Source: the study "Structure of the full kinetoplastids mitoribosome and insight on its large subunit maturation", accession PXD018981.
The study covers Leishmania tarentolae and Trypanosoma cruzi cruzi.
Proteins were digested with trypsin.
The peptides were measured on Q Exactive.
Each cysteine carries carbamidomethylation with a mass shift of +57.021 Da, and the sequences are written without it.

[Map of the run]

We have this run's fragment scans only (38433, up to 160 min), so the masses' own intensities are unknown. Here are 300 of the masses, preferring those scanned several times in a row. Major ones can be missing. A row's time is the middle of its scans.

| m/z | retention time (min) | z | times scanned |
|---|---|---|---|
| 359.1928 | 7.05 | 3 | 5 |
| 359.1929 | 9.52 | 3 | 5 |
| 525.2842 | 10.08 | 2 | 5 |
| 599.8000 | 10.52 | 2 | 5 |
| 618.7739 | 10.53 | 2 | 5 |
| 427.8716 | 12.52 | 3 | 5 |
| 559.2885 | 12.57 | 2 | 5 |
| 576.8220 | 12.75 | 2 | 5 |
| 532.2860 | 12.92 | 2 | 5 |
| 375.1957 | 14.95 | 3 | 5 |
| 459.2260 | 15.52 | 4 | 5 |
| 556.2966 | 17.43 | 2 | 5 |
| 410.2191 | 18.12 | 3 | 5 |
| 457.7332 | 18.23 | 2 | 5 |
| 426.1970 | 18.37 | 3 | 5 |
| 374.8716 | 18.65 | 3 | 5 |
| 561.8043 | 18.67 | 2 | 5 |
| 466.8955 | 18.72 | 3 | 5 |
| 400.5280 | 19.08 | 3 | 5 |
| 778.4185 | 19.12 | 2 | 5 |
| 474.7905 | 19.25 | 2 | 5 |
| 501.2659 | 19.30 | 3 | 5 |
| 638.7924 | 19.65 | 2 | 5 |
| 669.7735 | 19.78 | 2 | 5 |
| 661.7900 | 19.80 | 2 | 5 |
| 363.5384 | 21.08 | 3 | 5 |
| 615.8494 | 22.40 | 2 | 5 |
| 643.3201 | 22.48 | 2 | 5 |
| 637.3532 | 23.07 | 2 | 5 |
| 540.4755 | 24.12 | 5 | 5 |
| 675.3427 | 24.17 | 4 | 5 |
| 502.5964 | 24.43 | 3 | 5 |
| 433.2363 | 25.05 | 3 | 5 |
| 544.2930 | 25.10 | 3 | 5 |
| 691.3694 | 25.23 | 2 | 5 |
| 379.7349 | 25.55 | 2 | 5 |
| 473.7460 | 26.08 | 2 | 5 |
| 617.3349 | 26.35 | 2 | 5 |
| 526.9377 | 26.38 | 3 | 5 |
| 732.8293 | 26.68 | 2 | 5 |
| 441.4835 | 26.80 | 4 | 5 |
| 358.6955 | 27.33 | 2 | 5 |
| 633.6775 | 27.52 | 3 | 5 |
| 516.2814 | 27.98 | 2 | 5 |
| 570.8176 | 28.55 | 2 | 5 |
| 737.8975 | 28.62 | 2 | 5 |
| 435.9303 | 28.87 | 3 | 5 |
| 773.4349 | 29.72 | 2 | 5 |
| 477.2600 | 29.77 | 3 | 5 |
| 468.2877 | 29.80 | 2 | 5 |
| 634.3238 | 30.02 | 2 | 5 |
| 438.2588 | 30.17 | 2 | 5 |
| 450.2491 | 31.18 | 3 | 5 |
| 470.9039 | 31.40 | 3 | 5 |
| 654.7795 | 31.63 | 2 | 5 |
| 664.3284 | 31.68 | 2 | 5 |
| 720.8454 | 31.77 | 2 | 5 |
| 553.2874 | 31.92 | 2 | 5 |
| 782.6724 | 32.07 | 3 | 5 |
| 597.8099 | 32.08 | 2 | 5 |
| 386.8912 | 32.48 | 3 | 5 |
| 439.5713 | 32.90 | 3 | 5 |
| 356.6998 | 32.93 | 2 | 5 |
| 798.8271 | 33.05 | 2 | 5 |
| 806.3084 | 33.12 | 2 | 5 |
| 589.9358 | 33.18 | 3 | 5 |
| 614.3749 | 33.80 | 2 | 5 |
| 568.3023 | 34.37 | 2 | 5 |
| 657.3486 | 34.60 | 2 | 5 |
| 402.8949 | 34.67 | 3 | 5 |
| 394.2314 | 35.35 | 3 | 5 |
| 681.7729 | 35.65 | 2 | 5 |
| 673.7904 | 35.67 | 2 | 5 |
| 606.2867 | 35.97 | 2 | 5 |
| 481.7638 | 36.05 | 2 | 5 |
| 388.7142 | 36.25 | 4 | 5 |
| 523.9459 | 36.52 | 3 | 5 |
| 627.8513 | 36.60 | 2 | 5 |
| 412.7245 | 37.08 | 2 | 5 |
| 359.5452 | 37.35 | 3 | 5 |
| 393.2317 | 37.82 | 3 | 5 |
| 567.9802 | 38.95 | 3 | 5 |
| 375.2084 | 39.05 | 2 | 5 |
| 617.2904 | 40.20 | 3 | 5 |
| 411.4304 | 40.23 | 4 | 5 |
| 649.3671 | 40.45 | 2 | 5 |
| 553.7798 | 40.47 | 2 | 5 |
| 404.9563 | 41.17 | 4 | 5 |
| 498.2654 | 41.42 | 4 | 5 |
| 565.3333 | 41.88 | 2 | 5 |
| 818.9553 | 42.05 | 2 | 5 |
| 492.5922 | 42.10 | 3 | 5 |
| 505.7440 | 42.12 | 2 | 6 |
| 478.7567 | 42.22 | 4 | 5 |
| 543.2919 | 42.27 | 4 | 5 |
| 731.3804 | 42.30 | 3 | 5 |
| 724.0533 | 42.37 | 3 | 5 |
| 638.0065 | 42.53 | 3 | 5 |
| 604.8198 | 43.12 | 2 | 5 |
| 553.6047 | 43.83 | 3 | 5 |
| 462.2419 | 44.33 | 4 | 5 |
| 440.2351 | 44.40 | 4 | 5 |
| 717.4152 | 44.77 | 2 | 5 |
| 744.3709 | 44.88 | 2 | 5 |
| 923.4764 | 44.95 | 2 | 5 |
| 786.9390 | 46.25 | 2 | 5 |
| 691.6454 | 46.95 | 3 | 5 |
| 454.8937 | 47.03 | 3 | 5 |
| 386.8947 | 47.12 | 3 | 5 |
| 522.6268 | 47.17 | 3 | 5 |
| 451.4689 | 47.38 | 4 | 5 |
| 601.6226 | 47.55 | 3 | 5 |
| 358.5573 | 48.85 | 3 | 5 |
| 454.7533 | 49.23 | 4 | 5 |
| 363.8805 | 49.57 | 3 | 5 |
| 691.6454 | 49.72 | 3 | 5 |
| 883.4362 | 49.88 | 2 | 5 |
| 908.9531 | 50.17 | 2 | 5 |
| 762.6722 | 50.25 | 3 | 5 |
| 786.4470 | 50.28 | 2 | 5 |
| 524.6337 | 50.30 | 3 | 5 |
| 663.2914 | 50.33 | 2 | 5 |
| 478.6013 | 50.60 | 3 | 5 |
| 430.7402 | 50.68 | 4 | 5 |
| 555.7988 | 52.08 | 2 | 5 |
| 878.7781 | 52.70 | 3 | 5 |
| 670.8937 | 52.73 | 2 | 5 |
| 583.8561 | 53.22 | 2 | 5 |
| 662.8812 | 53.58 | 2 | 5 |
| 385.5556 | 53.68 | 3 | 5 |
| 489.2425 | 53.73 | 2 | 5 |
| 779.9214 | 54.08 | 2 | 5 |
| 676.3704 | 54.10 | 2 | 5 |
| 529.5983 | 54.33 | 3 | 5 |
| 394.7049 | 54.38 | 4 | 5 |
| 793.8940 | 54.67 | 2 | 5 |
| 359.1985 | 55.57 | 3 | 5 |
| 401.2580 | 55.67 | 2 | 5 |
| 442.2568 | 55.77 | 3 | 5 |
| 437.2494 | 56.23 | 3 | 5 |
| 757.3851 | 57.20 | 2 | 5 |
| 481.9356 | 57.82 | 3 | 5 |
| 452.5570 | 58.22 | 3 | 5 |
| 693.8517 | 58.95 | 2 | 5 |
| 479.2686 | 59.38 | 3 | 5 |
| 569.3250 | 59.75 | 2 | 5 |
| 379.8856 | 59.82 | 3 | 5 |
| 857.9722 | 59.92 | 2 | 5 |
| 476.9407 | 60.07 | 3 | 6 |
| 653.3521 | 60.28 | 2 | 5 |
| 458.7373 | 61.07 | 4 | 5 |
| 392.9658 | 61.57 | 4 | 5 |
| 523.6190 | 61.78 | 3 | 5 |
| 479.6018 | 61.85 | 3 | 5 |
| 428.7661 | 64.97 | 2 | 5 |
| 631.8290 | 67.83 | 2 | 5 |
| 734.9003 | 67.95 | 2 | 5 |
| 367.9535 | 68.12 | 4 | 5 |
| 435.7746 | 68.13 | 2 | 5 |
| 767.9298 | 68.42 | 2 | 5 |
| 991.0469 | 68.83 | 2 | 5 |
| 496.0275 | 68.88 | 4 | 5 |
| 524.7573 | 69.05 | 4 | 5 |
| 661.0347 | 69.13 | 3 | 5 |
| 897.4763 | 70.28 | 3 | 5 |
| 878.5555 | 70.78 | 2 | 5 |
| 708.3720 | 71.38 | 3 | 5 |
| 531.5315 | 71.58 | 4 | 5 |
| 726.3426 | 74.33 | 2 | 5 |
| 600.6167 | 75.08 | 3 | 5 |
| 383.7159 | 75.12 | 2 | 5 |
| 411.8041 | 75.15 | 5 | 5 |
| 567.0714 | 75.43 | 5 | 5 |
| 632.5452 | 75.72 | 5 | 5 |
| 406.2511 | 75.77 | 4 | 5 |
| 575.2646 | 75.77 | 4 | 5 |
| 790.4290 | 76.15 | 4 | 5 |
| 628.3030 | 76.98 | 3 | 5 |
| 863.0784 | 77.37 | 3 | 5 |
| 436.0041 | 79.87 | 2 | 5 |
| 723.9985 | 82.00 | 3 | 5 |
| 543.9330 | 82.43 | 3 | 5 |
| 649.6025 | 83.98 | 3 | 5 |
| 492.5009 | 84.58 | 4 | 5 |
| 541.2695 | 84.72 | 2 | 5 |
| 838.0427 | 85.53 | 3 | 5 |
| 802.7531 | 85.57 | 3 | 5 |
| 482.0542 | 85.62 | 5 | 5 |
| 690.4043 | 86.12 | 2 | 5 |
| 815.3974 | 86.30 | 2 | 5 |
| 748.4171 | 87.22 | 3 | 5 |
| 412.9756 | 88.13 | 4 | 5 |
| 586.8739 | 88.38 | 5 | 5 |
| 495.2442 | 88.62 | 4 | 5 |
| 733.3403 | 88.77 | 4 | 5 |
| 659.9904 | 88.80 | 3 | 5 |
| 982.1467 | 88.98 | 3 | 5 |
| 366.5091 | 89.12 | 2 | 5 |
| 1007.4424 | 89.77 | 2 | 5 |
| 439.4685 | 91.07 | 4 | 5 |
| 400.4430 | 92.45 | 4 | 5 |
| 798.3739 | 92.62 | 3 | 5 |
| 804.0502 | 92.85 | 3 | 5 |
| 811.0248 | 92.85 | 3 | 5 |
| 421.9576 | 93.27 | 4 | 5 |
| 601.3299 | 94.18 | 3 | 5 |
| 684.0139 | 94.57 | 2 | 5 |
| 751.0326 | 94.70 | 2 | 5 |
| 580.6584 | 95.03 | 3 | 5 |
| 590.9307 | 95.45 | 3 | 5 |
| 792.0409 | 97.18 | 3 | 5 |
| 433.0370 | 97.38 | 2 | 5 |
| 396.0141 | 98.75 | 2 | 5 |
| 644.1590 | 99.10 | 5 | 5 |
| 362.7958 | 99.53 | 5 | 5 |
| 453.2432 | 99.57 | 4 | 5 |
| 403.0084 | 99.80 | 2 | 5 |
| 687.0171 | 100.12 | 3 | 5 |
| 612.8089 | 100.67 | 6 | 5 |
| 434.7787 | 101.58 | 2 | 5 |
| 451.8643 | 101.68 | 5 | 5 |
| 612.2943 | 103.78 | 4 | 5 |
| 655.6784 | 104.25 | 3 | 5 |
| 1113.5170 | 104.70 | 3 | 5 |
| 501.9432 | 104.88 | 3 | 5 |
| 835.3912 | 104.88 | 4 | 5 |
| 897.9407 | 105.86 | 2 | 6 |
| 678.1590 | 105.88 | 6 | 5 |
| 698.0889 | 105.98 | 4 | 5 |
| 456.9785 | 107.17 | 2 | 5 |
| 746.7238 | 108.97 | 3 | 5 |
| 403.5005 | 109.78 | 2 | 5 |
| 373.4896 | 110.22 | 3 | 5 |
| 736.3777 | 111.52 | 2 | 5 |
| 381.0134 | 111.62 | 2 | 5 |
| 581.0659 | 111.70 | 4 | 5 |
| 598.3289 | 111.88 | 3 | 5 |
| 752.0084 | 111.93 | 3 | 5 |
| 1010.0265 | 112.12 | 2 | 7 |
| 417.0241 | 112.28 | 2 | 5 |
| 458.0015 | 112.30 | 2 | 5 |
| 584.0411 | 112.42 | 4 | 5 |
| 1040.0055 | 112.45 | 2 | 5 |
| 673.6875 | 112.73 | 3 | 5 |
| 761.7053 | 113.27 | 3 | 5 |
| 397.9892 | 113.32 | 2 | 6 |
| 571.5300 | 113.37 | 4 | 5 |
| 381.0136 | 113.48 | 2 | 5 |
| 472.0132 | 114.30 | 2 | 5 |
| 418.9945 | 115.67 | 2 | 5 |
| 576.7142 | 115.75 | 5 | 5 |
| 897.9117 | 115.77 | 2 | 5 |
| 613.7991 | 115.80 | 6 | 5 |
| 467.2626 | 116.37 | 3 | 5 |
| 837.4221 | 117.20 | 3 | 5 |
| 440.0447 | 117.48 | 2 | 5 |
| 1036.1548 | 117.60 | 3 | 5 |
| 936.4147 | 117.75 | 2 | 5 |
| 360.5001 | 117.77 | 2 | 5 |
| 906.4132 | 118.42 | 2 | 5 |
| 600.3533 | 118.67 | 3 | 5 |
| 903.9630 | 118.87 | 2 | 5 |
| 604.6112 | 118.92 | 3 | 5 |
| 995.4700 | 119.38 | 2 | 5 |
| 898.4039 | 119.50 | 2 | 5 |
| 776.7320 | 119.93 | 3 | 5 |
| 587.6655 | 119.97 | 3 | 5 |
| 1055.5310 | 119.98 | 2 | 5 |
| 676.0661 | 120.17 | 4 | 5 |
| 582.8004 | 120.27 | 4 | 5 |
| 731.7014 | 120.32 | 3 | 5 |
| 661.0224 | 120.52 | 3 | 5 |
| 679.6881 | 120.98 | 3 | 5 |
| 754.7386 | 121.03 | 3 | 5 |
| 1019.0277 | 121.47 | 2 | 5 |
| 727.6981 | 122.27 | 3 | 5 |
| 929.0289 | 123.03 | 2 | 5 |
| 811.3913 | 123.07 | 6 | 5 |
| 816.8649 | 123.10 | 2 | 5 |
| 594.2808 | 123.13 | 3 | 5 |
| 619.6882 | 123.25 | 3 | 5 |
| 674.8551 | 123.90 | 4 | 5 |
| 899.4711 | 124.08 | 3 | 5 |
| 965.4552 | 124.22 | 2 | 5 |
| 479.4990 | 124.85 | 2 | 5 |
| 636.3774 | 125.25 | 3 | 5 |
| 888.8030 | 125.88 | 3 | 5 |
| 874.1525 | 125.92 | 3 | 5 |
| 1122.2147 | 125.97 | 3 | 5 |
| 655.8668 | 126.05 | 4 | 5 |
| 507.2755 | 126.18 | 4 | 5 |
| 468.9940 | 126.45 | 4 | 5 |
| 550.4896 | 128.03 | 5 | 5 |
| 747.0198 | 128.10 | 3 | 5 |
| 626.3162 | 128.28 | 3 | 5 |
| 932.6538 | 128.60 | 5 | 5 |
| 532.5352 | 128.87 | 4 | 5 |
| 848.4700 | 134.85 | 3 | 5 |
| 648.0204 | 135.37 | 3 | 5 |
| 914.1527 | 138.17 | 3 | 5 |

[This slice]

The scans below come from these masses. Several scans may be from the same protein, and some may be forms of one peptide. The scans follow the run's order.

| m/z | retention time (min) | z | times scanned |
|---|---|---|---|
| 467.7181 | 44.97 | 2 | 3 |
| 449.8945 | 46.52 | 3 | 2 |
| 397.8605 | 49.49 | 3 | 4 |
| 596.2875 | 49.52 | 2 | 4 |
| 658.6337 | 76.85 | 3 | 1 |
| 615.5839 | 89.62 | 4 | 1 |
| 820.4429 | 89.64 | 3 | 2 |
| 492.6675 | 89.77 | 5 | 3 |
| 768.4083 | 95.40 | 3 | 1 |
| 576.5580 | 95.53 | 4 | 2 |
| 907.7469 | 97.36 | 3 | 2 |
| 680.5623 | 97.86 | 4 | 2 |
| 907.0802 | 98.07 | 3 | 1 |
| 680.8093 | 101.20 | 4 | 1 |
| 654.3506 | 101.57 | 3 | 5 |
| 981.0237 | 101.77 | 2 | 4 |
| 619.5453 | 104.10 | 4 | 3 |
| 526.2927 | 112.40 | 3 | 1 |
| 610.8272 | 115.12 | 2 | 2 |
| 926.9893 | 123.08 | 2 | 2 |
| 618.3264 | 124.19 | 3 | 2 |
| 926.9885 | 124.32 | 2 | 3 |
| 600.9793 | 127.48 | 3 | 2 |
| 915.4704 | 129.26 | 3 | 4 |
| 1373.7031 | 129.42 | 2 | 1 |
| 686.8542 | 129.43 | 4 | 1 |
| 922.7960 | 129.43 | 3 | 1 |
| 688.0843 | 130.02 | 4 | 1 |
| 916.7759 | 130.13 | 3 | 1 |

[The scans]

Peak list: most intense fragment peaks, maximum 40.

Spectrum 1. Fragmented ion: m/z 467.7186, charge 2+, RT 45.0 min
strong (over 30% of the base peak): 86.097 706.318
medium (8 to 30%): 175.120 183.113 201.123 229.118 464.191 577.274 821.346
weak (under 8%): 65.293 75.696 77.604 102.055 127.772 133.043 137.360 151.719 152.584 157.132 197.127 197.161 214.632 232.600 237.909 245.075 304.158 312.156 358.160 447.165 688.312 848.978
First choice: LDEICER, near certain, 99%
Protein: Uncharacterized protein (C3747_136g108, A0A2V2W9E3, Trypanosoma cruzi)
Fragment matches: imm. L/I = 86.097; y(5) = 706.318; y(3) = 464.191; b(2) = 229.118; y(6) = 821.346; a(2) = 201.123; y(4) = 577.274; y(1) = 175.120; y(3)-NH3 = 447.165; b(3) = 358.160; imm. E = 102.055; int(DE) = 245.075; y(5)-H2O = 688.312; y(2) = 304.158; imm. C(cam) = 133.043

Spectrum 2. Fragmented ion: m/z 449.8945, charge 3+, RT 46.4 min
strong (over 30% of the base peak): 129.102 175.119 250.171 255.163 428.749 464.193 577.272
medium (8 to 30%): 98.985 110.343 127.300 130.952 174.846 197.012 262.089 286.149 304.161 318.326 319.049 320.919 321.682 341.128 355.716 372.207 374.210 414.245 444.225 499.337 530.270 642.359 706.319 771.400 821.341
Against scan 1, the neutral mass is about 413.24 Da heavier. Recurring here: that scan's y(1), y(2), y(3), y(4), y(5) and y(6). Moved by the same mass: scan 1's b(2) to 642.359 (b(5) here), b(3) to 771.400 (b(6) here).
First choice: REKLDEICER, near certain, 99%
Protein: Uncharacterized protein (C3747_136g108, A0A2V2W9E3, Trypanosoma cruzi)
Fragment matches: y(3) = 464.193; y(4) = 577.272; b(4)-H2O 2+ = 255.163; y(1) = 175.119; y(5) = 706.319; b(6) = 771.400; b(3) = 414.245; y(6) = 821.341; b(5) 2+ = 321.682; b(2) = 286.149; b(5) = 642.359; y(2) = 304.161

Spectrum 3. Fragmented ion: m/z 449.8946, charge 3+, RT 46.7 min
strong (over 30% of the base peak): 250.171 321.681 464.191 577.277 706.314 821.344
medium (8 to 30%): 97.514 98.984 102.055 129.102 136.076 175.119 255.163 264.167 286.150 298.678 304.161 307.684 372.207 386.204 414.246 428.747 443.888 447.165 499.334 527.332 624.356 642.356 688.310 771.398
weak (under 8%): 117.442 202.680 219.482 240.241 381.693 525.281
Same precursor as scan 2 and at about the same time. Shared peaks include scan 2's b(5) 2+, b(6), y(1), y(2), y(3), y(4), y(5) and y(6).
First choice: REKLDEICER, near certain, 99%
Protein: Uncharacterized protein (C3747_136g108, A0A2V2W9E3, Trypanosoma cruzi)
Fragment matches: y(3) = 464.191; y(4) = 577.277; y(5) = 706.314; y(6) = 821.344; b(5) 2+ = 321.681; y(1) = 175.119; b(3) = 414.246; b(4)-H2O 2+ = 255.163; b(6) = 771.398; b(4) = 527.332; p-H2O 3+ = 443.888; b(2) = 286.150; y(2) = 304.161; y(5)-H2O = 688.310; b(5) = 642.356; b(6) 2+ = 386.204; a(4) = 499.334; y(3)-NH3 = 447.165; imm. E = 102.055; b(4) 2+ = 264.167

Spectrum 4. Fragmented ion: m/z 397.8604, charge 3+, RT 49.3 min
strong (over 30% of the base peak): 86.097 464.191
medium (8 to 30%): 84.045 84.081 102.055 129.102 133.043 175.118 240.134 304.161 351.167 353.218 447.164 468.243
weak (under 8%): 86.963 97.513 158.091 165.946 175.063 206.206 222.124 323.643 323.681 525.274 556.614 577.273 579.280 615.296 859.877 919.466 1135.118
Compared with scan 2, the neutral mass is about 156.10 Da lighter. Recurring here: scan 2's y(1), y(2), y(3) and y(4). Moved by the same mass: scan 2's b(6) to 615.296 (b(5) here).
First choice: EKLDEICER, near certain, 99%
Protein: Uncharacterized protein (C3747_136g108, A0A2V2W9E3, Trypanosoma cruzi)
Fragment matches: y(3) = 464.191; imm. L/I = 86.097; y(1) = 175.118; y(2) = 304.161; a(1) = 102.055; b(4)-H2O = 468.243; b(2)-H2O = 240.134; imm. K-NH3 = 84.081; imm. E-H2O = 84.045; imm. C(cam) = 133.043; y(3)-NH3 = 447.164; b(3)-H2O = 353.218; y(4) = 577.273; b(5) = 615.296; y(1)-NH3 = 158.091

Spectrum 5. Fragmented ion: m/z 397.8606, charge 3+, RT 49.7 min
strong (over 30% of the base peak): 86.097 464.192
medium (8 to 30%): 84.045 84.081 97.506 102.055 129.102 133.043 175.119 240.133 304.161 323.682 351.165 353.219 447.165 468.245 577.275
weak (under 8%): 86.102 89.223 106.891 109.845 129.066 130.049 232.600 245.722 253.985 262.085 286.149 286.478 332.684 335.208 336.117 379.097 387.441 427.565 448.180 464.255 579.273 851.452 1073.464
Same precursor as scan 4 and at about the same time. Recurring here: that scan's y(1), y(2), y(3) and y(4).
First choice: EKLDEICER, near certain, 99%
Protein: Uncharacterized protein (C3747_136g108, A0A2V2W9E3, Trypanosoma cruzi)
Fragment matches: y(3) = 464.192; imm. L/I = 86.097; y(1) = 175.119; b(2)-H2O = 240.133; imm. E-H2O = 84.045; imm. K-NH3 = 84.081; b(4)-H2O = 468.245; imm. C(cam) = 133.043; a(1) = 102.055; y(2) = 304.161; y(3)-NH3 = 447.165; y(4) = 577.275; b(3)-H2O = 353.219; y(3) 2+ = 232.600; y(2)-H2O = 286.149

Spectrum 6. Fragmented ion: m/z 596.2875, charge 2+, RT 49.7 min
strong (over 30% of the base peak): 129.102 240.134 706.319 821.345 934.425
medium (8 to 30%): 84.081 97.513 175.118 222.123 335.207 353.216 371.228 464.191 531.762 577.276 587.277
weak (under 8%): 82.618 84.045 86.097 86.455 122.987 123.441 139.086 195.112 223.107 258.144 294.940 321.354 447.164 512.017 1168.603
Same neutral mass as scan 5, at another charge and at about the same time. The peaks in common include scan 5's y(1), y(3) and y(4).
First choice: EKLDEICER, near certain, 99%
Protein: Uncharacterized protein (C3747_136g108, A0A2V2W9E3, Trypanosoma cruzi)
Fragment matches: y(7) = 934.425; y(6) = 821.345; b(2)-H2O = 240.134; y(5) = 706.319; imm. K-NH3 = 84.081; y(4) = 577.276; p-H2O 2+ = 587.277; y(3) = 464.191; y(8) 2+ = 531.762; y(1) = 175.118; b(3) = 371.228; b(3)-H2O = 353.216; b(2) = 258.144; y(3)-NH3 = 447.164; imm. L/I = 86.097; imm. E-H2O = 84.045

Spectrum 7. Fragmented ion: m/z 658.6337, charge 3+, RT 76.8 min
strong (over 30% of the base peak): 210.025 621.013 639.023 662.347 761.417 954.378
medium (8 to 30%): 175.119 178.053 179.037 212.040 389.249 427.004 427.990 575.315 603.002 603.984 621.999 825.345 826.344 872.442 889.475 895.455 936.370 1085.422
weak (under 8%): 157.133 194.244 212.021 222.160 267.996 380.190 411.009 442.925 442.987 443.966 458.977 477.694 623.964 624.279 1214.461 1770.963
First choice: ELHTNDDEMQVSGETLR, near certain, 99%
Protein: Uncharacterized protein (C3747_136g108, A0A2V2W9E3, Trypanosoma cruzi)
Fragment matches: y(6) = 662.347; b(8) = 954.378; y(7) = 761.417; y(5) = 575.315; y(8) = 889.475; b(9) = 1085.422; y(8)-NH3 = 872.442; b(8)-H2O = 936.370; y(3) = 389.249; b(7) = 825.345; y(1) = 175.119; b(3) = 380.190; b(8) 2+ = 477.694; y(11)-NH3 2+ = 624.279

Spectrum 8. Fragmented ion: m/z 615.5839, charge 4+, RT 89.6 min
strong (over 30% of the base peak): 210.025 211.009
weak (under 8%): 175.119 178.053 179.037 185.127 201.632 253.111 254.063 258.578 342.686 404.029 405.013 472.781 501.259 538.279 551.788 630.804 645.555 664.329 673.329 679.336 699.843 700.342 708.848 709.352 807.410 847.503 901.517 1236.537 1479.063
First choice: IALLHGLEPVANETAQERDARR, very likely, 90%
Protein: Uncharacterized protein (C3747_136g108, A0A2V2W9E3, Trypanosoma cruzi)
Fragment matches: y(12) 2+ 13C = 709.352; y(11) 2+ = 673.329; y(1) = 175.119; y(12) 2+ = 708.848; b(8) = 847.503; y(12)-NH3 2+ = 700.342; y(12)-H2O 2+ = 699.843; b(2) = 185.127; b(9) 2+ = 472.781; y(9) 2+ = 551.788; y(11)-H2O 2+ = 664.329; y(8) 2+ = 501.259; y(14) 3+ = 538.279; y(3) 2+ = 201.632

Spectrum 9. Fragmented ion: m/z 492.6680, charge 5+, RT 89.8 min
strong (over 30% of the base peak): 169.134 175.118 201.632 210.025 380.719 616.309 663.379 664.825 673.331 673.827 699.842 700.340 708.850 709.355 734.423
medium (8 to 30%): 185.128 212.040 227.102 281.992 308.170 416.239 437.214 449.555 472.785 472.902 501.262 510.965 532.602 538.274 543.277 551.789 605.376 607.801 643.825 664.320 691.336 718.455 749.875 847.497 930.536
The same neutral mass as scan 8, in a different charge state and at about the same time. Recurring here: scan 8's b(9) 2+, y(1), y(3) 2+, y(8) 2+, y(9) 2+, y(11) 2+, y(12) 2+ and y(14) 3+.
First choice: IALLHGLEPVANETAQERDARR, near certain, 99%
Protein: Uncharacterized protein (C3747_136g108, A0A2V2W9E3, Trypanosoma cruzi)
Fragment matches: y(3) 2+ = 201.632; y(1) = 175.118; y(12) 2+ 13C = 709.355; y(12) 2+ = 708.850; y(12)-NH3 2+ = 700.340; y(11) 2+ 13C = 673.827; y(11) 2+ = 673.331; y(12)-H2O 2+ = 699.842; y(10) 2+ = 616.309; b(2) = 185.128; y(9) 2+ = 551.789; y(10)-NH3 2+ = 607.801; b(8) = 847.497; int(HGLE) = 437.214; int(LHG) = 308.170; y(8) 2+ = 501.262; y(9)-NH3 2+ = 543.277; y(14) 3+ = 538.274; b(6) = 605.376; y(11)-H2O 2+ = 664.320; y(13)-NH3 2+ = 749.875; b(9) 2+ = 472.785; y(12) 3+ = 472.902; int(EP) = 227.102; b(7) = 718.455

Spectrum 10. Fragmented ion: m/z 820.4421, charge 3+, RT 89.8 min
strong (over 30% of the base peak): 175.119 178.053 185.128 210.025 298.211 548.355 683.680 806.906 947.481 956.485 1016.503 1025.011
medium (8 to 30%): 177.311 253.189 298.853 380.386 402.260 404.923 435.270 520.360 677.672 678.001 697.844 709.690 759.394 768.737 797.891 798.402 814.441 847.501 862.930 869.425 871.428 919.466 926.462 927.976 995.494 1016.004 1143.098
Same neutral mass as scan 9, in a different charge state and at about the same time. The peaks in common include scan 9's b(2), b(8) and y(1).
First choice: IALLHGLEPVANETAQERDARR, very likely, 90%
Protein: Uncharacterized protein (C3747_136g108, A0A2V2W9E3, Trypanosoma cruzi)
Fragment matches: y(17) 2+ = 956.485; y(1) = 175.119; y(14) 2+ = 806.906; b(2) = 185.128; y(18)-NH3 2+ = 1016.503; y(17)-H2O 2+ = 947.481; y(18) 2+ = 1025.011; b(3) = 298.211; b(5) = 548.355; a(5) = 520.360; y(18)-H2O 2+ = 1016.004; y(15) 2+ = 871.428; p-H2O 3+ = 814.441; y(14)-NH3 2+ = 798.402; y(16) 2+ = 927.976; y(3) = 402.260; int(ALLH) = 435.270; b(8) = 847.501; b(21) 2+ = 1143.098; y(16)-NH3 2+ = 919.466

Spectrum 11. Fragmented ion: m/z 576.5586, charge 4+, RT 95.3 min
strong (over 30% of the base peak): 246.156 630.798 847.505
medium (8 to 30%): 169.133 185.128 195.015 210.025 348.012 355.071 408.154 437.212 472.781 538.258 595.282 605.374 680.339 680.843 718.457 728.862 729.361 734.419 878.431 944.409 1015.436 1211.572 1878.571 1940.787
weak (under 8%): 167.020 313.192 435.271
Against scan 9, the neutral mass is about 156.10 Da lighter. Recurring here: scan 9's b(2), b(6), b(7), b(8) and b(9) 2+. Shifted by that mass, divided by the ion's charge: scan 9's y(10) 2+ to 538.258 (y(9) 2+ here), y(11) 2+ to 595.282 (y(10) 2+ here), y(12) 2+ to 630.798 (y(11) 2+ here).
First choice: IALLHGLEPVANETAQERDAR, near certain, 99%
Protein: Uncharacterized protein (C3747_136g108, A0A2V2W9E3, Trypanosoma cruzi)
Fragment matches: y(2) = 246.156; y(11) 2+ = 630.798; b(8) = 847.505; y(13) 2+ 13C = 729.361; y(13) 2+ = 728.862; b(2) = 185.128; y(16) 2+ = 878.431; y(10) 2+ = 595.282; y(12) 2+ 13C = 680.843; int(HGLE) = 437.212; b(6) = 605.374; y(12) 2+ = 680.339; b(7) = 718.457; b(9) 2+ = 472.781; y(9) 2+ = 538.258; int(ALLH) = 435.271

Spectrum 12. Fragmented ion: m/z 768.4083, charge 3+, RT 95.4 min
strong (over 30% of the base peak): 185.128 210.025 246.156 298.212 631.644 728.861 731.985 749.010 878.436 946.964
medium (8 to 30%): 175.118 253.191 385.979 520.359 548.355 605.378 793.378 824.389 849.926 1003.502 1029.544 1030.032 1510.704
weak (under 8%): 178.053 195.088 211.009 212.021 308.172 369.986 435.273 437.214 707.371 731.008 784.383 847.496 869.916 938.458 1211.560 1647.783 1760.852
Same neutral mass as scan 11, in a different charge state and at about the same time. Shared peaks include scan 11's b(2), b(6), b(8), y(2), y(13) 2+ and y(16) 2+.
First choice: IALLHGLEPVANETAQERDAR, very likely, 90%
Protein: Uncharacterized protein (C3747_136g108, A0A2V2W9E3, Trypanosoma cruzi)
Fragment matches: y(16) 2+ = 878.436; y(2) = 246.156; y(17) 2+ = 946.964; b(3) = 298.212; b(2) = 185.128; y(13) 2+ = 728.861; y(14) 2+ = 793.378; b(5) = 548.355; b(19) 2+ = 1029.544; a(5) = 520.359; y(15) 2+ = 849.926; y(18) 2+ = 1003.502; b(6) = 605.378; y(1) = 175.118; b(8) = 847.496; y(17)-NH3 2+ = 938.458; int(HGLE) = 437.214; y(16)-NH3 2+ = 869.916; int(ALLH) = 435.273; y(14)-H2O 2+ = 784.383; int(LHG) = 308.172; int(HG) = 195.088

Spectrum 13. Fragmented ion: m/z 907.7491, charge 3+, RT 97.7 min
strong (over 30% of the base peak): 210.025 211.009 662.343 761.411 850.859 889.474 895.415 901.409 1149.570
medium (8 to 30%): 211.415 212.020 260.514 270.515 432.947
First choice: TPFDERELHTNDDEMQVSGETLR via the M+2 peak, toss-up, 55%; alternatively TPFDERELHTN(+0.98)DDEMQVSGETLR via the M+1 peak, long shot, 5%; alternatively another sequence or form, toss-up, 40%
Protein: Uncharacterized protein (C3747_136g108, A0A2V2W9E3, Trypanosoma cruzi), if the peptide is right
Fragment matches (best match): y(6) = 662.343; p-NH3 3+ = 901.409; y(7) = 761.411; y(10) = 1149.570; y(8) = 889.474

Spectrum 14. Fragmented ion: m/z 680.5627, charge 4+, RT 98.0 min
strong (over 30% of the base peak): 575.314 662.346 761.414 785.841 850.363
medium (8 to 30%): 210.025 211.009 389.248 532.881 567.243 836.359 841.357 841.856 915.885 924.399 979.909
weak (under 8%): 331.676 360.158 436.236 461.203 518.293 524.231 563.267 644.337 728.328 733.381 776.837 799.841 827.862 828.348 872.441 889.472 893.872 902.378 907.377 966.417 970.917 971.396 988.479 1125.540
Relative to scan 7, this peptide measures about 745.34 Da heavier. Recurring here: scan 7's y(3), y(5), y(6), y(7) and y(8). Moved by the same mass, divided by the ion's charge: scan 7's b(3) to 1125.540 (b(9) here), b(8) 2+ to 850.363 (b(14) 2+ here).
First choice: TPFDERELHTNDDEMQVSGETLR, near certain, 99%
Protein: Uncharacterized protein (C3747_136g108, A0A2V2W9E3, Trypanosoma cruzi)
Fragment matches: y(6) = 662.346; b(14) 2+ = 850.363; y(7) = 761.414; y(5) = 575.314; b(13) 2+ = 785.841; b(16) 2+ = 979.909; b(15) 2+ = 915.885; b(14)-NH3 2+ = 841.856; b(14)-H2O 2+ = 841.357; y(3) = 389.248; b(14) 3+ = 567.243; b(9) = 1125.540; b(8) = 988.479; y(8) = 889.472; y(8)-NH3 = 872.441; b(12) 2+ = 728.328; y(4) = 518.293; b(13)-H2O 2+ = 776.837; b(15)-NH3 2+ = 907.377; b(13) 3+ = 524.231; b(16)-NH3 2+ = 971.396; y(8)-H2O 2+ = 436.236; b(4) = 461.203; y(6)-H2O = 644.337; b(16)-H2O 2+ = 970.917; b(9) 2+ = 563.267; y(6) 2+ = 331.676; int(PFD) = 360.158

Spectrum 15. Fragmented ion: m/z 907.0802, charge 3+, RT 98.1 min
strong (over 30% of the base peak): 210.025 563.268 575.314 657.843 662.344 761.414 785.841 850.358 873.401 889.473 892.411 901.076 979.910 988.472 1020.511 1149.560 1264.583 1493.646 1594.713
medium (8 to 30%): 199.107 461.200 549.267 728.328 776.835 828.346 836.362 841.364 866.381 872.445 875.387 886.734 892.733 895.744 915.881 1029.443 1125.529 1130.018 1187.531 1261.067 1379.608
Same neutral mass as scan 14, at another charge and at about the same time. Shared peaks include scan 14's b(13) 2+, b(14) 2+, b(15) 2+, b(16) 2+, y(5), y(6), y(7) and y(8).
First choice: TPFDERELHTNDDEMQVSGETLR, near certain, 99%
Protein: Uncharacterized protein (C3747_136g108, A0A2V2W9E3, Trypanosoma cruzi)
Fragment matches: y(6) = 662.344; y(7) = 761.414; b(13) 2+ = 785.841; y(8) = 889.473; b(14) 2+ = 850.358; y(9) = 1020.511; p-H2O 3+ = 901.076; b(16) 2+ = 979.910; b(9) 2+ = 563.268; b(8) = 988.472; y(11) = 1264.583; y(10) = 1149.560; y(5) = 575.314; y(22) 3+ = 873.401; y(13) = 1493.646; b(15) 2+ = 915.881; y(19) 2+ = 1130.018; y(12) = 1379.608; y(21) 2+ = 1261.067; y(15) 2+ = 866.381; b(12) 2+ = 728.328; y(20) 2+ = 1187.531; b(7) = 875.387; b(9) = 1125.529; b(14)-H2O 2+ = 841.364; b(4) = 461.200; b(17) 2+ = 1029.443; y(8)-NH3 = 872.445; b(13)-H2O 2+ = 776.835; b(2) = 199.107

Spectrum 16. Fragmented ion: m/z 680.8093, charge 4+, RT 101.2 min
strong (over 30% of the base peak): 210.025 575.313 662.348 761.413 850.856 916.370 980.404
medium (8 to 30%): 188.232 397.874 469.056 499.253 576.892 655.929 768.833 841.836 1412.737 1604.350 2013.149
First choice: TPFDERELHTN(+0.98)DDEMQVSGETLR, toss-up, 50%; alternatively another sequence or form, toss-up, 50%
Protein: Uncharacterized protein (C3747_136g108, A0A2V2W9E3, Trypanosoma cruzi), if the peptide is right
Fragment matches: b(14) 2+ = 850.856; y(6) = 662.348; y(7) = 761.413; y(5) = 575.313; b(16) 2+ = 980.404; b(15) 2+ = 916.370

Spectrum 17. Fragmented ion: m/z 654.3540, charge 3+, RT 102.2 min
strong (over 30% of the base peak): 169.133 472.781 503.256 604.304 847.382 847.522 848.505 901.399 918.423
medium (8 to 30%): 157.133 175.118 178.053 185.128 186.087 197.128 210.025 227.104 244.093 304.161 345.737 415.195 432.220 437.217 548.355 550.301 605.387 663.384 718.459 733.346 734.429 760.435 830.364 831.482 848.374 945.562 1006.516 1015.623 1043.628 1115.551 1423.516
Relative to scan 12, the neutral mass is about 342.16 Da lighter. Recurring here: scan 12's b(2), b(5) and y(1).
First choice: IALLHGLEPVANETAQER, near certain, 99%
Protein: Uncharacterized protein (C3747_136g108, A0A2V2W9E3, Trypanosoma cruzi)
Fragment matches: y(5) = 604.304; y(8) = 918.423; b(9) 2+ = 472.781; y(4) = 503.256; y(7) = 847.382; int(PV-CO) = 169.133; y(8)-NH3 = 901.399; y(6) = 733.346; b(2) = 185.128; b(10) = 1043.628; a(2) = 157.133; int(PV) = 197.128; b(7) = 718.459; y(1) = 175.118; int(EP) = 227.104; y(2) = 304.161; b(5) = 548.355; int(AN) = 186.087; y(3) = 432.220; y(7)-NH3 = 830.364; int(NE) = 244.093; a(10) = 1015.623; y(3)-NH3 = 415.195

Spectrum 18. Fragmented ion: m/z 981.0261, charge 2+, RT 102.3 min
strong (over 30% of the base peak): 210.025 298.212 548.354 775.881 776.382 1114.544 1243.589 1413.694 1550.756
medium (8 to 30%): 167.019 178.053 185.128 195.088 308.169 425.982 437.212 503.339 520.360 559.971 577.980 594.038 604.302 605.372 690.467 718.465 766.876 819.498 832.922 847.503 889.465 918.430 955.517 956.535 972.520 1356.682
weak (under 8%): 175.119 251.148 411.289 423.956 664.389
Same neutral mass as scan 17, at another charge and at about the same time. Recurring here: that scan's b(2), b(5), b(7), y(1), y(5) and y(8).
First choice: IALLHGLEPVANETAQER, near certain, 99%
Protein: Uncharacterized protein (C3747_136g108, A0A2V2W9E3, Trypanosoma cruzi)
Fragment matches: y(13) = 1413.694; y(10) = 1114.544; y(14) 2+ 13C = 776.382; y(14) 2+ = 775.881; y(11) = 1243.589; b(3) = 298.212; y(14) = 1550.756; b(5) = 548.354; b(8) = 847.503; b(6) = 605.372; a(5) = 520.360; int(HGLE) = 437.212; b(2) = 185.128; y(12) = 1356.682; b(7) = 718.465; p-NH3 2+ = 972.520; int(HG) = 195.088; a(7) = 690.467; y(8) = 918.430; y(5) = 604.302; int(LHG) = 308.169; y(14)-H2O 2+ = 766.876; b(4) = 411.289; y(1) = 175.119; int(LH) = 251.148

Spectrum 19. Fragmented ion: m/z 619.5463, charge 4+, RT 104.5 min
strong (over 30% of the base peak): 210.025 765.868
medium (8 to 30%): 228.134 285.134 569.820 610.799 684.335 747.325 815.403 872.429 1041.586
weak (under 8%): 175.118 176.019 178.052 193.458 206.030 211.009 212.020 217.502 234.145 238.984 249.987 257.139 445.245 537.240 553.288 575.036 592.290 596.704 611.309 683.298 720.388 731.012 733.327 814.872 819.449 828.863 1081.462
First choice: HFTAEERAMYEQYVKEQTSK, very likely, 90%
Protein: Uncharacterized protein (C3747_136g108, A0A2V2W9E3, Trypanosoma cruzi)
Fragment matches: y(14)-NH3 2+ = 872.429; b(12) 2+ = 747.325; b(2) = 285.134; b(11) 2+ = 683.298; y(6) = 720.388; a(2) = 257.139; y(7) = 819.449; y(18) 3+ = 731.012; y(5) = 592.290; y(4)-H2O = 445.245; y(10)-H2O 2+ = 611.309; b(13) 2+ = 828.863; b(9) 2+ = 537.240; y(2) = 234.145

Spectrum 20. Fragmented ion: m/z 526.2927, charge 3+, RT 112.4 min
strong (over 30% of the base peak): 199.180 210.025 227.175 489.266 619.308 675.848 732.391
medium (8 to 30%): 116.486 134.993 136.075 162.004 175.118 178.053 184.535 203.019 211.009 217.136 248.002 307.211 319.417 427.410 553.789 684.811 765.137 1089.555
First choice: LLLMEGFQNRISR, near certain, 99%
Protein: Uncharacterized protein (C3747_136g108, A0A2V2W9E3, Trypanosoma cruzi)
Fragment matches: y(11) 2+ = 675.848; a(2) = 199.180; y(10) 2+ = 619.308; b(2) = 227.175; y(8) 2+ = 489.266; y(12) 2+ = 732.391; y(9) 2+ = 553.789; y(1) = 175.118

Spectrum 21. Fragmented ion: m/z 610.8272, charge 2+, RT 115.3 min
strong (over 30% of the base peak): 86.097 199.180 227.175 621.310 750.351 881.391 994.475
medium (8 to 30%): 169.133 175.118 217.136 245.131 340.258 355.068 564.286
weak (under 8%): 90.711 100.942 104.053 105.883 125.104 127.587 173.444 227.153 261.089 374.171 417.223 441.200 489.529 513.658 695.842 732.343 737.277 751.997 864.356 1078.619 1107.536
Relative to scan 20, this peptide measures about 356.22 Da lighter. Shared peaks include that scan's b(2) and y(1). Shifted by that mass, divided by the ion's charge: scan 20's y(10) 2+ to 441.200 (y(7) 2+ here).
First choice: LLLMEGFQNR, near certain, 99%
Protein: Uncharacterized protein (C3747_136g108, A0A2V2W9E3, Trypanosoma cruzi)
Fragment matches: a(2) = 199.180; imm. L/I = 86.097; b(2) = 227.175; y(8) = 994.475; y(7) = 881.391; y(6) = 750.351; y(5) = 621.310; b(3) = 340.258; int(LM-CO) = 217.136; int(LM) = 245.131; y(4) = 564.286; y(1) = 175.118; int(ME) = 261.089; y(6)-H2O = 732.343; imm. M = 104.053; y(3) = 417.223; int(LME) = 374.171; y(7) 2+ = 441.200

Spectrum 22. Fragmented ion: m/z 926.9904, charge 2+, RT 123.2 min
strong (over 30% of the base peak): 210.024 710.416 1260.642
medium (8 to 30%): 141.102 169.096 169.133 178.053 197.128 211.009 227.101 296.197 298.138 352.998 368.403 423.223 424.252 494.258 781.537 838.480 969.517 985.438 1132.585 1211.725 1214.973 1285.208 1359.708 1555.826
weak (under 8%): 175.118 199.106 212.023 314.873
First choice: APEPVVQYMQPPEVLR, very likely, 90%
Protein: Uncharacterized protein (C3747_136g108, A0A2V2W9E3, Trypanosoma cruzi)
Fragment matches: y(6) = 710.416; y(10) = 1260.642; y(9) = 1132.585; y(8) = 969.517; y(11) = 1359.708; int(PV) = 197.128; y(7) = 838.480; y(13) = 1555.826; b(3) = 298.138; int(PV-CO) = 169.133; int(PVV) = 296.197; int(PEPV) = 423.223; a(2) = 141.102; b(2) = 169.096; int(PVVQ) = 424.252; b(5) = 494.258; int(PE) = 227.101; int(PE-CO) = 199.106; y(1) = 175.118

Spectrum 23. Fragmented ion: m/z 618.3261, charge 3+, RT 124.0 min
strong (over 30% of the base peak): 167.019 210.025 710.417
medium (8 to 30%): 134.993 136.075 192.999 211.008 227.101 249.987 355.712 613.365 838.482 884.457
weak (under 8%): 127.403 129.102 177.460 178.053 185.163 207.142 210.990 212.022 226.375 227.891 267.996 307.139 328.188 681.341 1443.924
First choice: APEPVVQYMQPPEVLR, very likely, 90%
Protein: Uncharacterized protein (C3747_136g108, A0A2V2W9E3, Trypanosoma cruzi)
Fragment matches: y(6) = 710.417; y(6) 2+ = 355.712; y(5) = 613.365; imm. Y = 136.075; b(8) = 884.457; y(7) = 838.482

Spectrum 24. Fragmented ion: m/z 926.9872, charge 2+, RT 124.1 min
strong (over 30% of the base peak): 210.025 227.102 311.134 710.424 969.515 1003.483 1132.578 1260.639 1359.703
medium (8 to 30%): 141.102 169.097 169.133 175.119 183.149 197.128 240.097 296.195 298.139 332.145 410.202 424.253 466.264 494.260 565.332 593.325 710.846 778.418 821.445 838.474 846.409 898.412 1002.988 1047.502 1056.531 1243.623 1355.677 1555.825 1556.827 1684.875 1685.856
The same precursor as scan 22. Recurring here: scan 22's y(1), y(6), y(7), y(8), y(9), y(10), y(11) and y(13).
First choice: APEPVVQYMQPPEVLR, near certain, 99%
Protein: Uncharacterized protein (C3747_136g108, A0A2V2W9E3, Trypanosoma cruzi)
Fragment matches: y(6) = 710.424; y(10) = 1260.639; y(9) = 1132.578; y(8) = 969.515; y(11) = 1359.703; int(PE) = 227.102; y(13) 13C = 1556.827; y(13) = 1555.825; int(PV) = 197.128; b(2) = 169.097; y(7) = 838.474; int(PVV) = 296.195; a(2) = 141.102; int(PV-CO) = 169.133; int(PVVQ) = 424.253; y(1) = 175.119; b(3) = 298.139; b(5) = 494.260; a(6) = 565.332; a(5) = 466.264; b(6) = 593.325; y(13) 2+ = 778.418; y(7)-NH3 = 821.445; y(14) = 1684.875

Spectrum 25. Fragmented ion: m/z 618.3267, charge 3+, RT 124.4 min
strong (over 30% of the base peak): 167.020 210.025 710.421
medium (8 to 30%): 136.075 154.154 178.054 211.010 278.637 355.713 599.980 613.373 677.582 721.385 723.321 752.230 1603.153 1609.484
The same precursor as scan 23 and at about the same time. The peaks in common include that scan's y(5), y(6) and y(6) 2+.
First choice: APEPVVQYMQPPEVLR, toss-up, 60%; alternatively another sequence or form, toss-up, 40%
Protein: Uncharacterized protein (C3747_136g108, A0A2V2W9E3, Trypanosoma cruzi), if the peptide is right
Fragment matches: y(6) = 710.421; b(7) = 721.385; imm. Y = 136.075; y(6) 2+ = 355.713; y(5) = 613.373

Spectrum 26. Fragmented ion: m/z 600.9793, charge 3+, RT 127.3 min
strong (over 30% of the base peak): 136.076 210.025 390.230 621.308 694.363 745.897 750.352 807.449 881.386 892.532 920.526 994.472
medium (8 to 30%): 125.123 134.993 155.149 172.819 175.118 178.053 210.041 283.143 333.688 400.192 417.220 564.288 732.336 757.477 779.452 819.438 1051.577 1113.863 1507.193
Compared with scan 21, this peptide measures about 580.28 Da heavier. The peaks in common include scan 21's y(1), y(3), y(4), y(5), y(6), y(7) and y(8). Shifted by that mass: scan 21's b(2) to 807.449 (b(6) here), b(3) to 920.526 (b(7) here).
First choice: YFNRLLLMEGFQNR, near certain, 99%
Protein: Uncharacterized protein (C3747_136g108, A0A2V2W9E3, Trypanosoma cruzi)
Fragment matches: y(6) = 750.352; b(6) = 807.449; y(5) = 621.308; b(7) = 920.526; imm. Y = 136.076; y(7) = 881.386; y(12) 2+ = 745.897; y(8) = 994.472; b(5) = 694.363; a(7) = 892.532; y(4) = 564.288; y(3) = 417.220; a(6) = 779.452; a(2) = 283.143; y(3)-NH3 = 400.192; y(6)-H2O = 732.336; y(13) 2+ = 819.438; b(8) = 1051.577; y(1) = 175.118

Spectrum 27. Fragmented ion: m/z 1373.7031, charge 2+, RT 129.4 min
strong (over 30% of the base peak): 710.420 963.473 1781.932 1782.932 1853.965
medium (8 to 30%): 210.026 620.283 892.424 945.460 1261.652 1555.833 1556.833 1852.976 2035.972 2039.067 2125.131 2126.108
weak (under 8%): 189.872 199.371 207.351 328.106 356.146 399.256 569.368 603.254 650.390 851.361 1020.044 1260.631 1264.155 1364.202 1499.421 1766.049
First choice: AFMGNVSGKAPEPVVQYMQPPEVLR via the M+2 peak, very likely, 85%; alternatively another sequence or form, long shot, 15%
Protein: Uncharacterized protein (C3747_136g108, A0A2V2W9E3, Trypanosoma cruzi)
Fragment matches: y(15) 13C = 1782.932; y(15) = 1781.932; y(16) 13C = 1853.965; y(6) = 710.420; b(10) = 963.473; y(16) = 1852.976; y(13) 13C = 1556.833; y(13) = 1555.833; b(6) = 620.283; b(10)-H2O = 945.460; b(9) = 892.424; y(19) = 2125.131; p-NH3 2+ = 1364.202; y(10) = 1260.631; b(6)-NH3 = 603.254

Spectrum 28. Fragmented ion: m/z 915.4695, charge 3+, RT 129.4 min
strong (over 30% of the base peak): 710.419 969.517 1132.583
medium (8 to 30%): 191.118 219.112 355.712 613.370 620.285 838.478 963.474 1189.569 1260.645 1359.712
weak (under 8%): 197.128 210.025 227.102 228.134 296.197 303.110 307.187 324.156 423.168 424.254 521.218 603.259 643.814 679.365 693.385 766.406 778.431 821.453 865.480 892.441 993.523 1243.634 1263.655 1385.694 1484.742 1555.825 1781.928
Against scan 22, this peptide measures about 891.42 Da heavier. Recurring here: scan 22's y(6), y(7), y(8), y(9), y(10), y(11) and y(13). Shifted by that mass: that scan's b(3) to 1189.569 (b(12) here), b(5) to 1385.694 (b(14) here).
First choice: AFMGNVSGKAPEPVVQYMQPPEVLR, near certain, 99%
Protein: Uncharacterized protein (C3747_136g108, A0A2V2W9E3, Trypanosoma cruzi)
Fragment matches: y(6) = 710.419; y(8) = 969.517; y(9) = 1132.583; y(7) = 838.478; y(10) = 1260.645; b(12) = 1189.569; y(11) = 1359.712; b(10) = 963.474; b(2) = 219.112; y(6) 2+ = 355.712; a(2) = 191.118; y(5) = 613.370; b(6) = 620.285; y(7)-NH3 = 821.453; b(14) = 1385.694; int(VQ) = 228.134; b(15) = 1484.742; y(15) = 1781.928; int(PV) = 197.128; b(6)-NH3 = 603.259; y(10)-NH3 = 1243.634; int(PEP) = 324.156; int(MGN) = 303.110; y(13) = 1555.825; int(PVV) = 296.197; int(PVVQ) = 424.254; b(13) 2+ = 643.814; b(9) = 892.441; int(QYM) = 423.168; y(6)-NH3 = 693.385; int(PE) = 227.102; y(23) 2+ = 1263.655; y(13) 2+ = 778.431; y(5) 2+ = 307.187; b(5) = 521.218

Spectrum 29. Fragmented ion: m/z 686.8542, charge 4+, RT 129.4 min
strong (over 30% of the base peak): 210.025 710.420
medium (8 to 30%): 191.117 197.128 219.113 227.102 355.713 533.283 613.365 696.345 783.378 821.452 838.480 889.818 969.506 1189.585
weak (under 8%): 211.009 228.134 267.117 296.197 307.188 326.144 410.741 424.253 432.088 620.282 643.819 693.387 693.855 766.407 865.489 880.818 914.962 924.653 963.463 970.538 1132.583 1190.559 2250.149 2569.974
The same neutral mass as scan 28, at another charge and at about the same time. The peaks in common include that scan's b(13) 2+, y(5), y(5) 2+, y(6), y(6) 2+, y(7), y(8) and y(9).
First choice: AFMGNVSGKAPEPVVQYMQPPEVLR, very likely, 90%
Protein: Uncharacterized protein (C3747_136g108, A0A2V2W9E3, Trypanosoma cruzi)
Fragment matches: y(6) = 710.420; y(6) 2+ = 355.713; y(5) = 613.365; a(2) = 191.117; y(7) = 838.480; b(2) = 219.113; y(8) = 969.506; y(7)-NH3 = 821.452; b(12) = 1189.585; int(PV) = 197.128; int(PE) = 227.102; y(9) = 1132.583; b(6) = 620.282; int(VQ) = 228.134; int(PVVQ) = 424.253; y(7)-H2O 2+ = 410.741; y(6)-NH3 = 693.387; b(13) 2+ = 643.819; y(5) 2+ = 307.188; b(10) = 963.463; int(PVV) = 296.197

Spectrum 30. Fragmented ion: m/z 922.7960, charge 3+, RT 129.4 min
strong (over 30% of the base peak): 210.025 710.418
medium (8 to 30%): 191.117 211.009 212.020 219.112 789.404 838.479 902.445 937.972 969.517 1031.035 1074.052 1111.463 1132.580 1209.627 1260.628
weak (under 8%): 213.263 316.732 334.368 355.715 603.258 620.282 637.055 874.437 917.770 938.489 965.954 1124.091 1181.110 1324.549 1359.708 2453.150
First choice: AFMGNVSGKAPEPVVQYMQPPEVLR with a sodium ion in place of a proton (+21.982 Da) (unlocalised), toss-up, 40%; alternatively another sequence or form, toss-up, 60%
Protein: Uncharacterized protein (C3747_136g108, A0A2V2W9E3, Trypanosoma cruzi), if the peptide is right
Fragment matches: y(6) = 710.418; y(19) 2+ = 1074.052; y(8) = 969.517; y(9) = 1132.580; y(16) 2+ = 937.972; a(2) = 191.117; y(15) 2+ = 902.445; b(2) = 219.112; y(7) = 838.479; y(10) = 1260.628; y(6) 2+ = 355.715; y(11) = 1359.708; b(6)-NH3 = 603.258; b(9)-H2O = 874.437; b(6) = 620.282

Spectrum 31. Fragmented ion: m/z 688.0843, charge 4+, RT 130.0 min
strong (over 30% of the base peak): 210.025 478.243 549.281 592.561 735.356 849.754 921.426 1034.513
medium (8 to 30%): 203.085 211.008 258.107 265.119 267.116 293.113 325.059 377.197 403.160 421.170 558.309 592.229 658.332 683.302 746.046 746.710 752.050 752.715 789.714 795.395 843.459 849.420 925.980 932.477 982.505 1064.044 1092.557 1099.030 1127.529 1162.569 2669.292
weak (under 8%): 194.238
First choice: AMYEQYVKEQTSKQLGEWATAMR via the M+1 peak, very likely, 90%
Protein: Uncharacterized protein (C3747_136g108, A0A2V2W9E3, Trypanosoma cruzi)
Fragment matches: y(8) = 921.426; y(5) = 549.281; y(4) = 478.243; y(9) = 1034.513; y(21) 3+ 13C = 849.754; y(6) = 735.356; b(2) = 203.085; int(YEQ) = 421.170; int(YE) = 293.113; y(16) 2+ = 932.477; y(14)-NH3 2+ = 795.395; y(10) = 1162.569; int(YE-CO) = 265.119; y(3) = 377.197; b(19)-NH3 2+ = 1127.529; y(21) 3+ = 849.420; y(19) 3+ = 752.050; int(YEQ-H2O) = 403.160; int(EQ) = 258.107

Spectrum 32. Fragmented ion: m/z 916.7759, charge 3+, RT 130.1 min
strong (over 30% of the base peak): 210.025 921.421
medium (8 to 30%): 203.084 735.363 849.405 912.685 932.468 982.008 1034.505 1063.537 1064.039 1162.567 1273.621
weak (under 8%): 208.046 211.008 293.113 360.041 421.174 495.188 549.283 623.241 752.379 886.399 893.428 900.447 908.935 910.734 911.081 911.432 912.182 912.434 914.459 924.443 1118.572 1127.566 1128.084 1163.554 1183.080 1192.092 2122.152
First choice: AMYEQYVKEQTSKQLGEWATAMR, near certain, 99%
Protein: Uncharacterized protein (C3747_136g108, A0A2V2W9E3, Trypanosoma cruzi)
Fragment matches: y(8) = 921.421; y(9) = 1034.505; y(10) = 1162.567; y(18) 2+ 13C = 1064.039; y(16) 2+ = 932.468; y(21) 2+ = 1273.621; y(6) = 735.363; y(17) 2+ = 982.008; b(14)-NH3 2+ = 849.405; b(2) = 203.084; y(18) 2+ = 1063.537; int(YE) = 293.113; y(19) 2+ = 1127.566; int(YEQ) = 421.174; y(20) 2+ = 1192.092; y(5) = 549.283; y(19)-H2O 2+ = 1118.572; b(4) = 495.188; y(20)-H2O 2+ = 1183.080; b(5) = 623.241; b(15) 2+ = 914.459

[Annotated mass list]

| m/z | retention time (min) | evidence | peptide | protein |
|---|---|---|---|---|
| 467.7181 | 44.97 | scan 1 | LDEICER | Uncharacterized protein (A0A2V2W9E3) |
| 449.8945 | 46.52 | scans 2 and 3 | REKLDEICER | Uncharacterized protein (A0A2V2W9E3) |
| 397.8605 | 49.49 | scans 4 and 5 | EKLDEICER | Uncharacterized protein (A0A2V2W9E3) |
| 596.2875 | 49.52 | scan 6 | EKLDEICER | Uncharacterized protein (A0A2V2W9E3) |
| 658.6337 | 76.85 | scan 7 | ELHTNDDEMQVSGETLR | Uncharacterized protein (A0A2V2W9E3) |
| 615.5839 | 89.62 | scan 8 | IALLHGLEPVANETAQERDARR | Uncharacterized protein (A0A2V2W9E3) |
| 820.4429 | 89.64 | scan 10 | IALLHGLEPVANETAQERDARR | Uncharacterized protein (A0A2V2W9E3) |
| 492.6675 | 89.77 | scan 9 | IALLHGLEPVANETAQERDARR | Uncharacterized protein (A0A2V2W9E3) |
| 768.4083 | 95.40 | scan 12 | IALLHGLEPVANETAQERDAR | Uncharacterized protein (A0A2V2W9E3) |
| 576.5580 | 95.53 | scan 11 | IALLHGLEPVANETAQERDAR | Uncharacterized protein (A0A2V2W9E3) |
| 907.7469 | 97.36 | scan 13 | TPFDERELHTNDDEMQVSGETLR via the M+2 peak (uncertain) | Uncharacterized protein (A0A2V2W9E3), if the peptide is right |
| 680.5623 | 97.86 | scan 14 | TPFDERELHTNDDEMQVSGETLR | Uncharacterized protein (A0A2V2W9E3) |
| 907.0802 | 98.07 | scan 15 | TPFDERELHTNDDEMQVSGETLR | Uncharacterized protein (A0A2V2W9E3) |
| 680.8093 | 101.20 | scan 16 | TPFDERELHTN(+0.98)DDEMQVSGETLR (only a guess) | Uncharacterized protein (A0A2V2W9E3), if the peptide is right |
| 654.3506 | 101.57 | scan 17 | IALLHGLEPVANETAQER | Uncharacterized protein (A0A2V2W9E3) |
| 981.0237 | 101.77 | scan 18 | IALLHGLEPVANETAQER | Uncharacterized protein (A0A2V2W9E3) |
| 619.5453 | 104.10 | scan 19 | HFTAEERAMYEQYVKEQTSK | Uncharacterized protein (A0A2V2W9E3) |
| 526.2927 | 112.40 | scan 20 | LLLMEGFQNRISR | Uncharacterized protein (A0A2V2W9E3) |
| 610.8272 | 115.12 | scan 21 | LLLMEGFQNR | Uncharacterized protein (A0A2V2W9E3) |
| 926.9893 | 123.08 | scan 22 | APEPVVQYMQPPEVLR | Uncharacterized protein (A0A2V2W9E3) |
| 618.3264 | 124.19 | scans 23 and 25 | APEPVVQYMQPPEVLR | Uncharacterized protein (A0A2V2W9E3) |
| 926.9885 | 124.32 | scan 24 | APEPVVQYMQPPEVLR | Uncharacterized protein (A0A2V2W9E3) |
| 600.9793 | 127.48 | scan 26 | YFNRLLLMEGFQNR | Uncharacterized protein (A0A2V2W9E3) |
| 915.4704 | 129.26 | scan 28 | AFMGNVSGKAPEPVVQYMQPPEVLR | Uncharacterized protein (A0A2V2W9E3) |
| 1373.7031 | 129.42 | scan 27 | AFMGNVSGKAPEPVVQYMQPPEVLR via the M+2 peak | Uncharacterized protein (A0A2V2W9E3) |
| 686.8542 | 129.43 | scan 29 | AFMGNVSGKAPEPVVQYMQPPEVLR | Uncharacterized protein (A0A2V2W9E3) |
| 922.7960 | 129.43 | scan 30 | AFMGNVSGKAPEPVVQYMQPPEVLR and a sodium ion in place of a proton (+21.982 Da), position not fixed by the fragments (only a guess) | Uncharacterized protein (A0A2V2W9E3), if the peptide is right |
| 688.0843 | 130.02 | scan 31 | AMYEQYVKEQTSKQLGEWATAMR via the M+1 peak | Uncharacterized protein (A0A2V2W9E3) |
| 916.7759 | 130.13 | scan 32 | AMYEQYVKEQTSKQLGEWATAMR | Uncharacterized protein (A0A2V2W9E3) |

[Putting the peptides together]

- Scans 1, 2, 3, 4, 5, 6, 7, 8, 9, 10, 11, 12, 14, 15, 17, 18, 19, 20, 21, 22, 23, 24, 26, 27, 28, 29, 31 and 32: 15 peptides of Uncharacterized protein (C3747_136g108, A0A2V2W9E3, Trypanosoma cruzi). These scans cover residues 541-594 and 643-714 of its 1175 residues. Scans 13, 16, 25 and 30 may belong here too.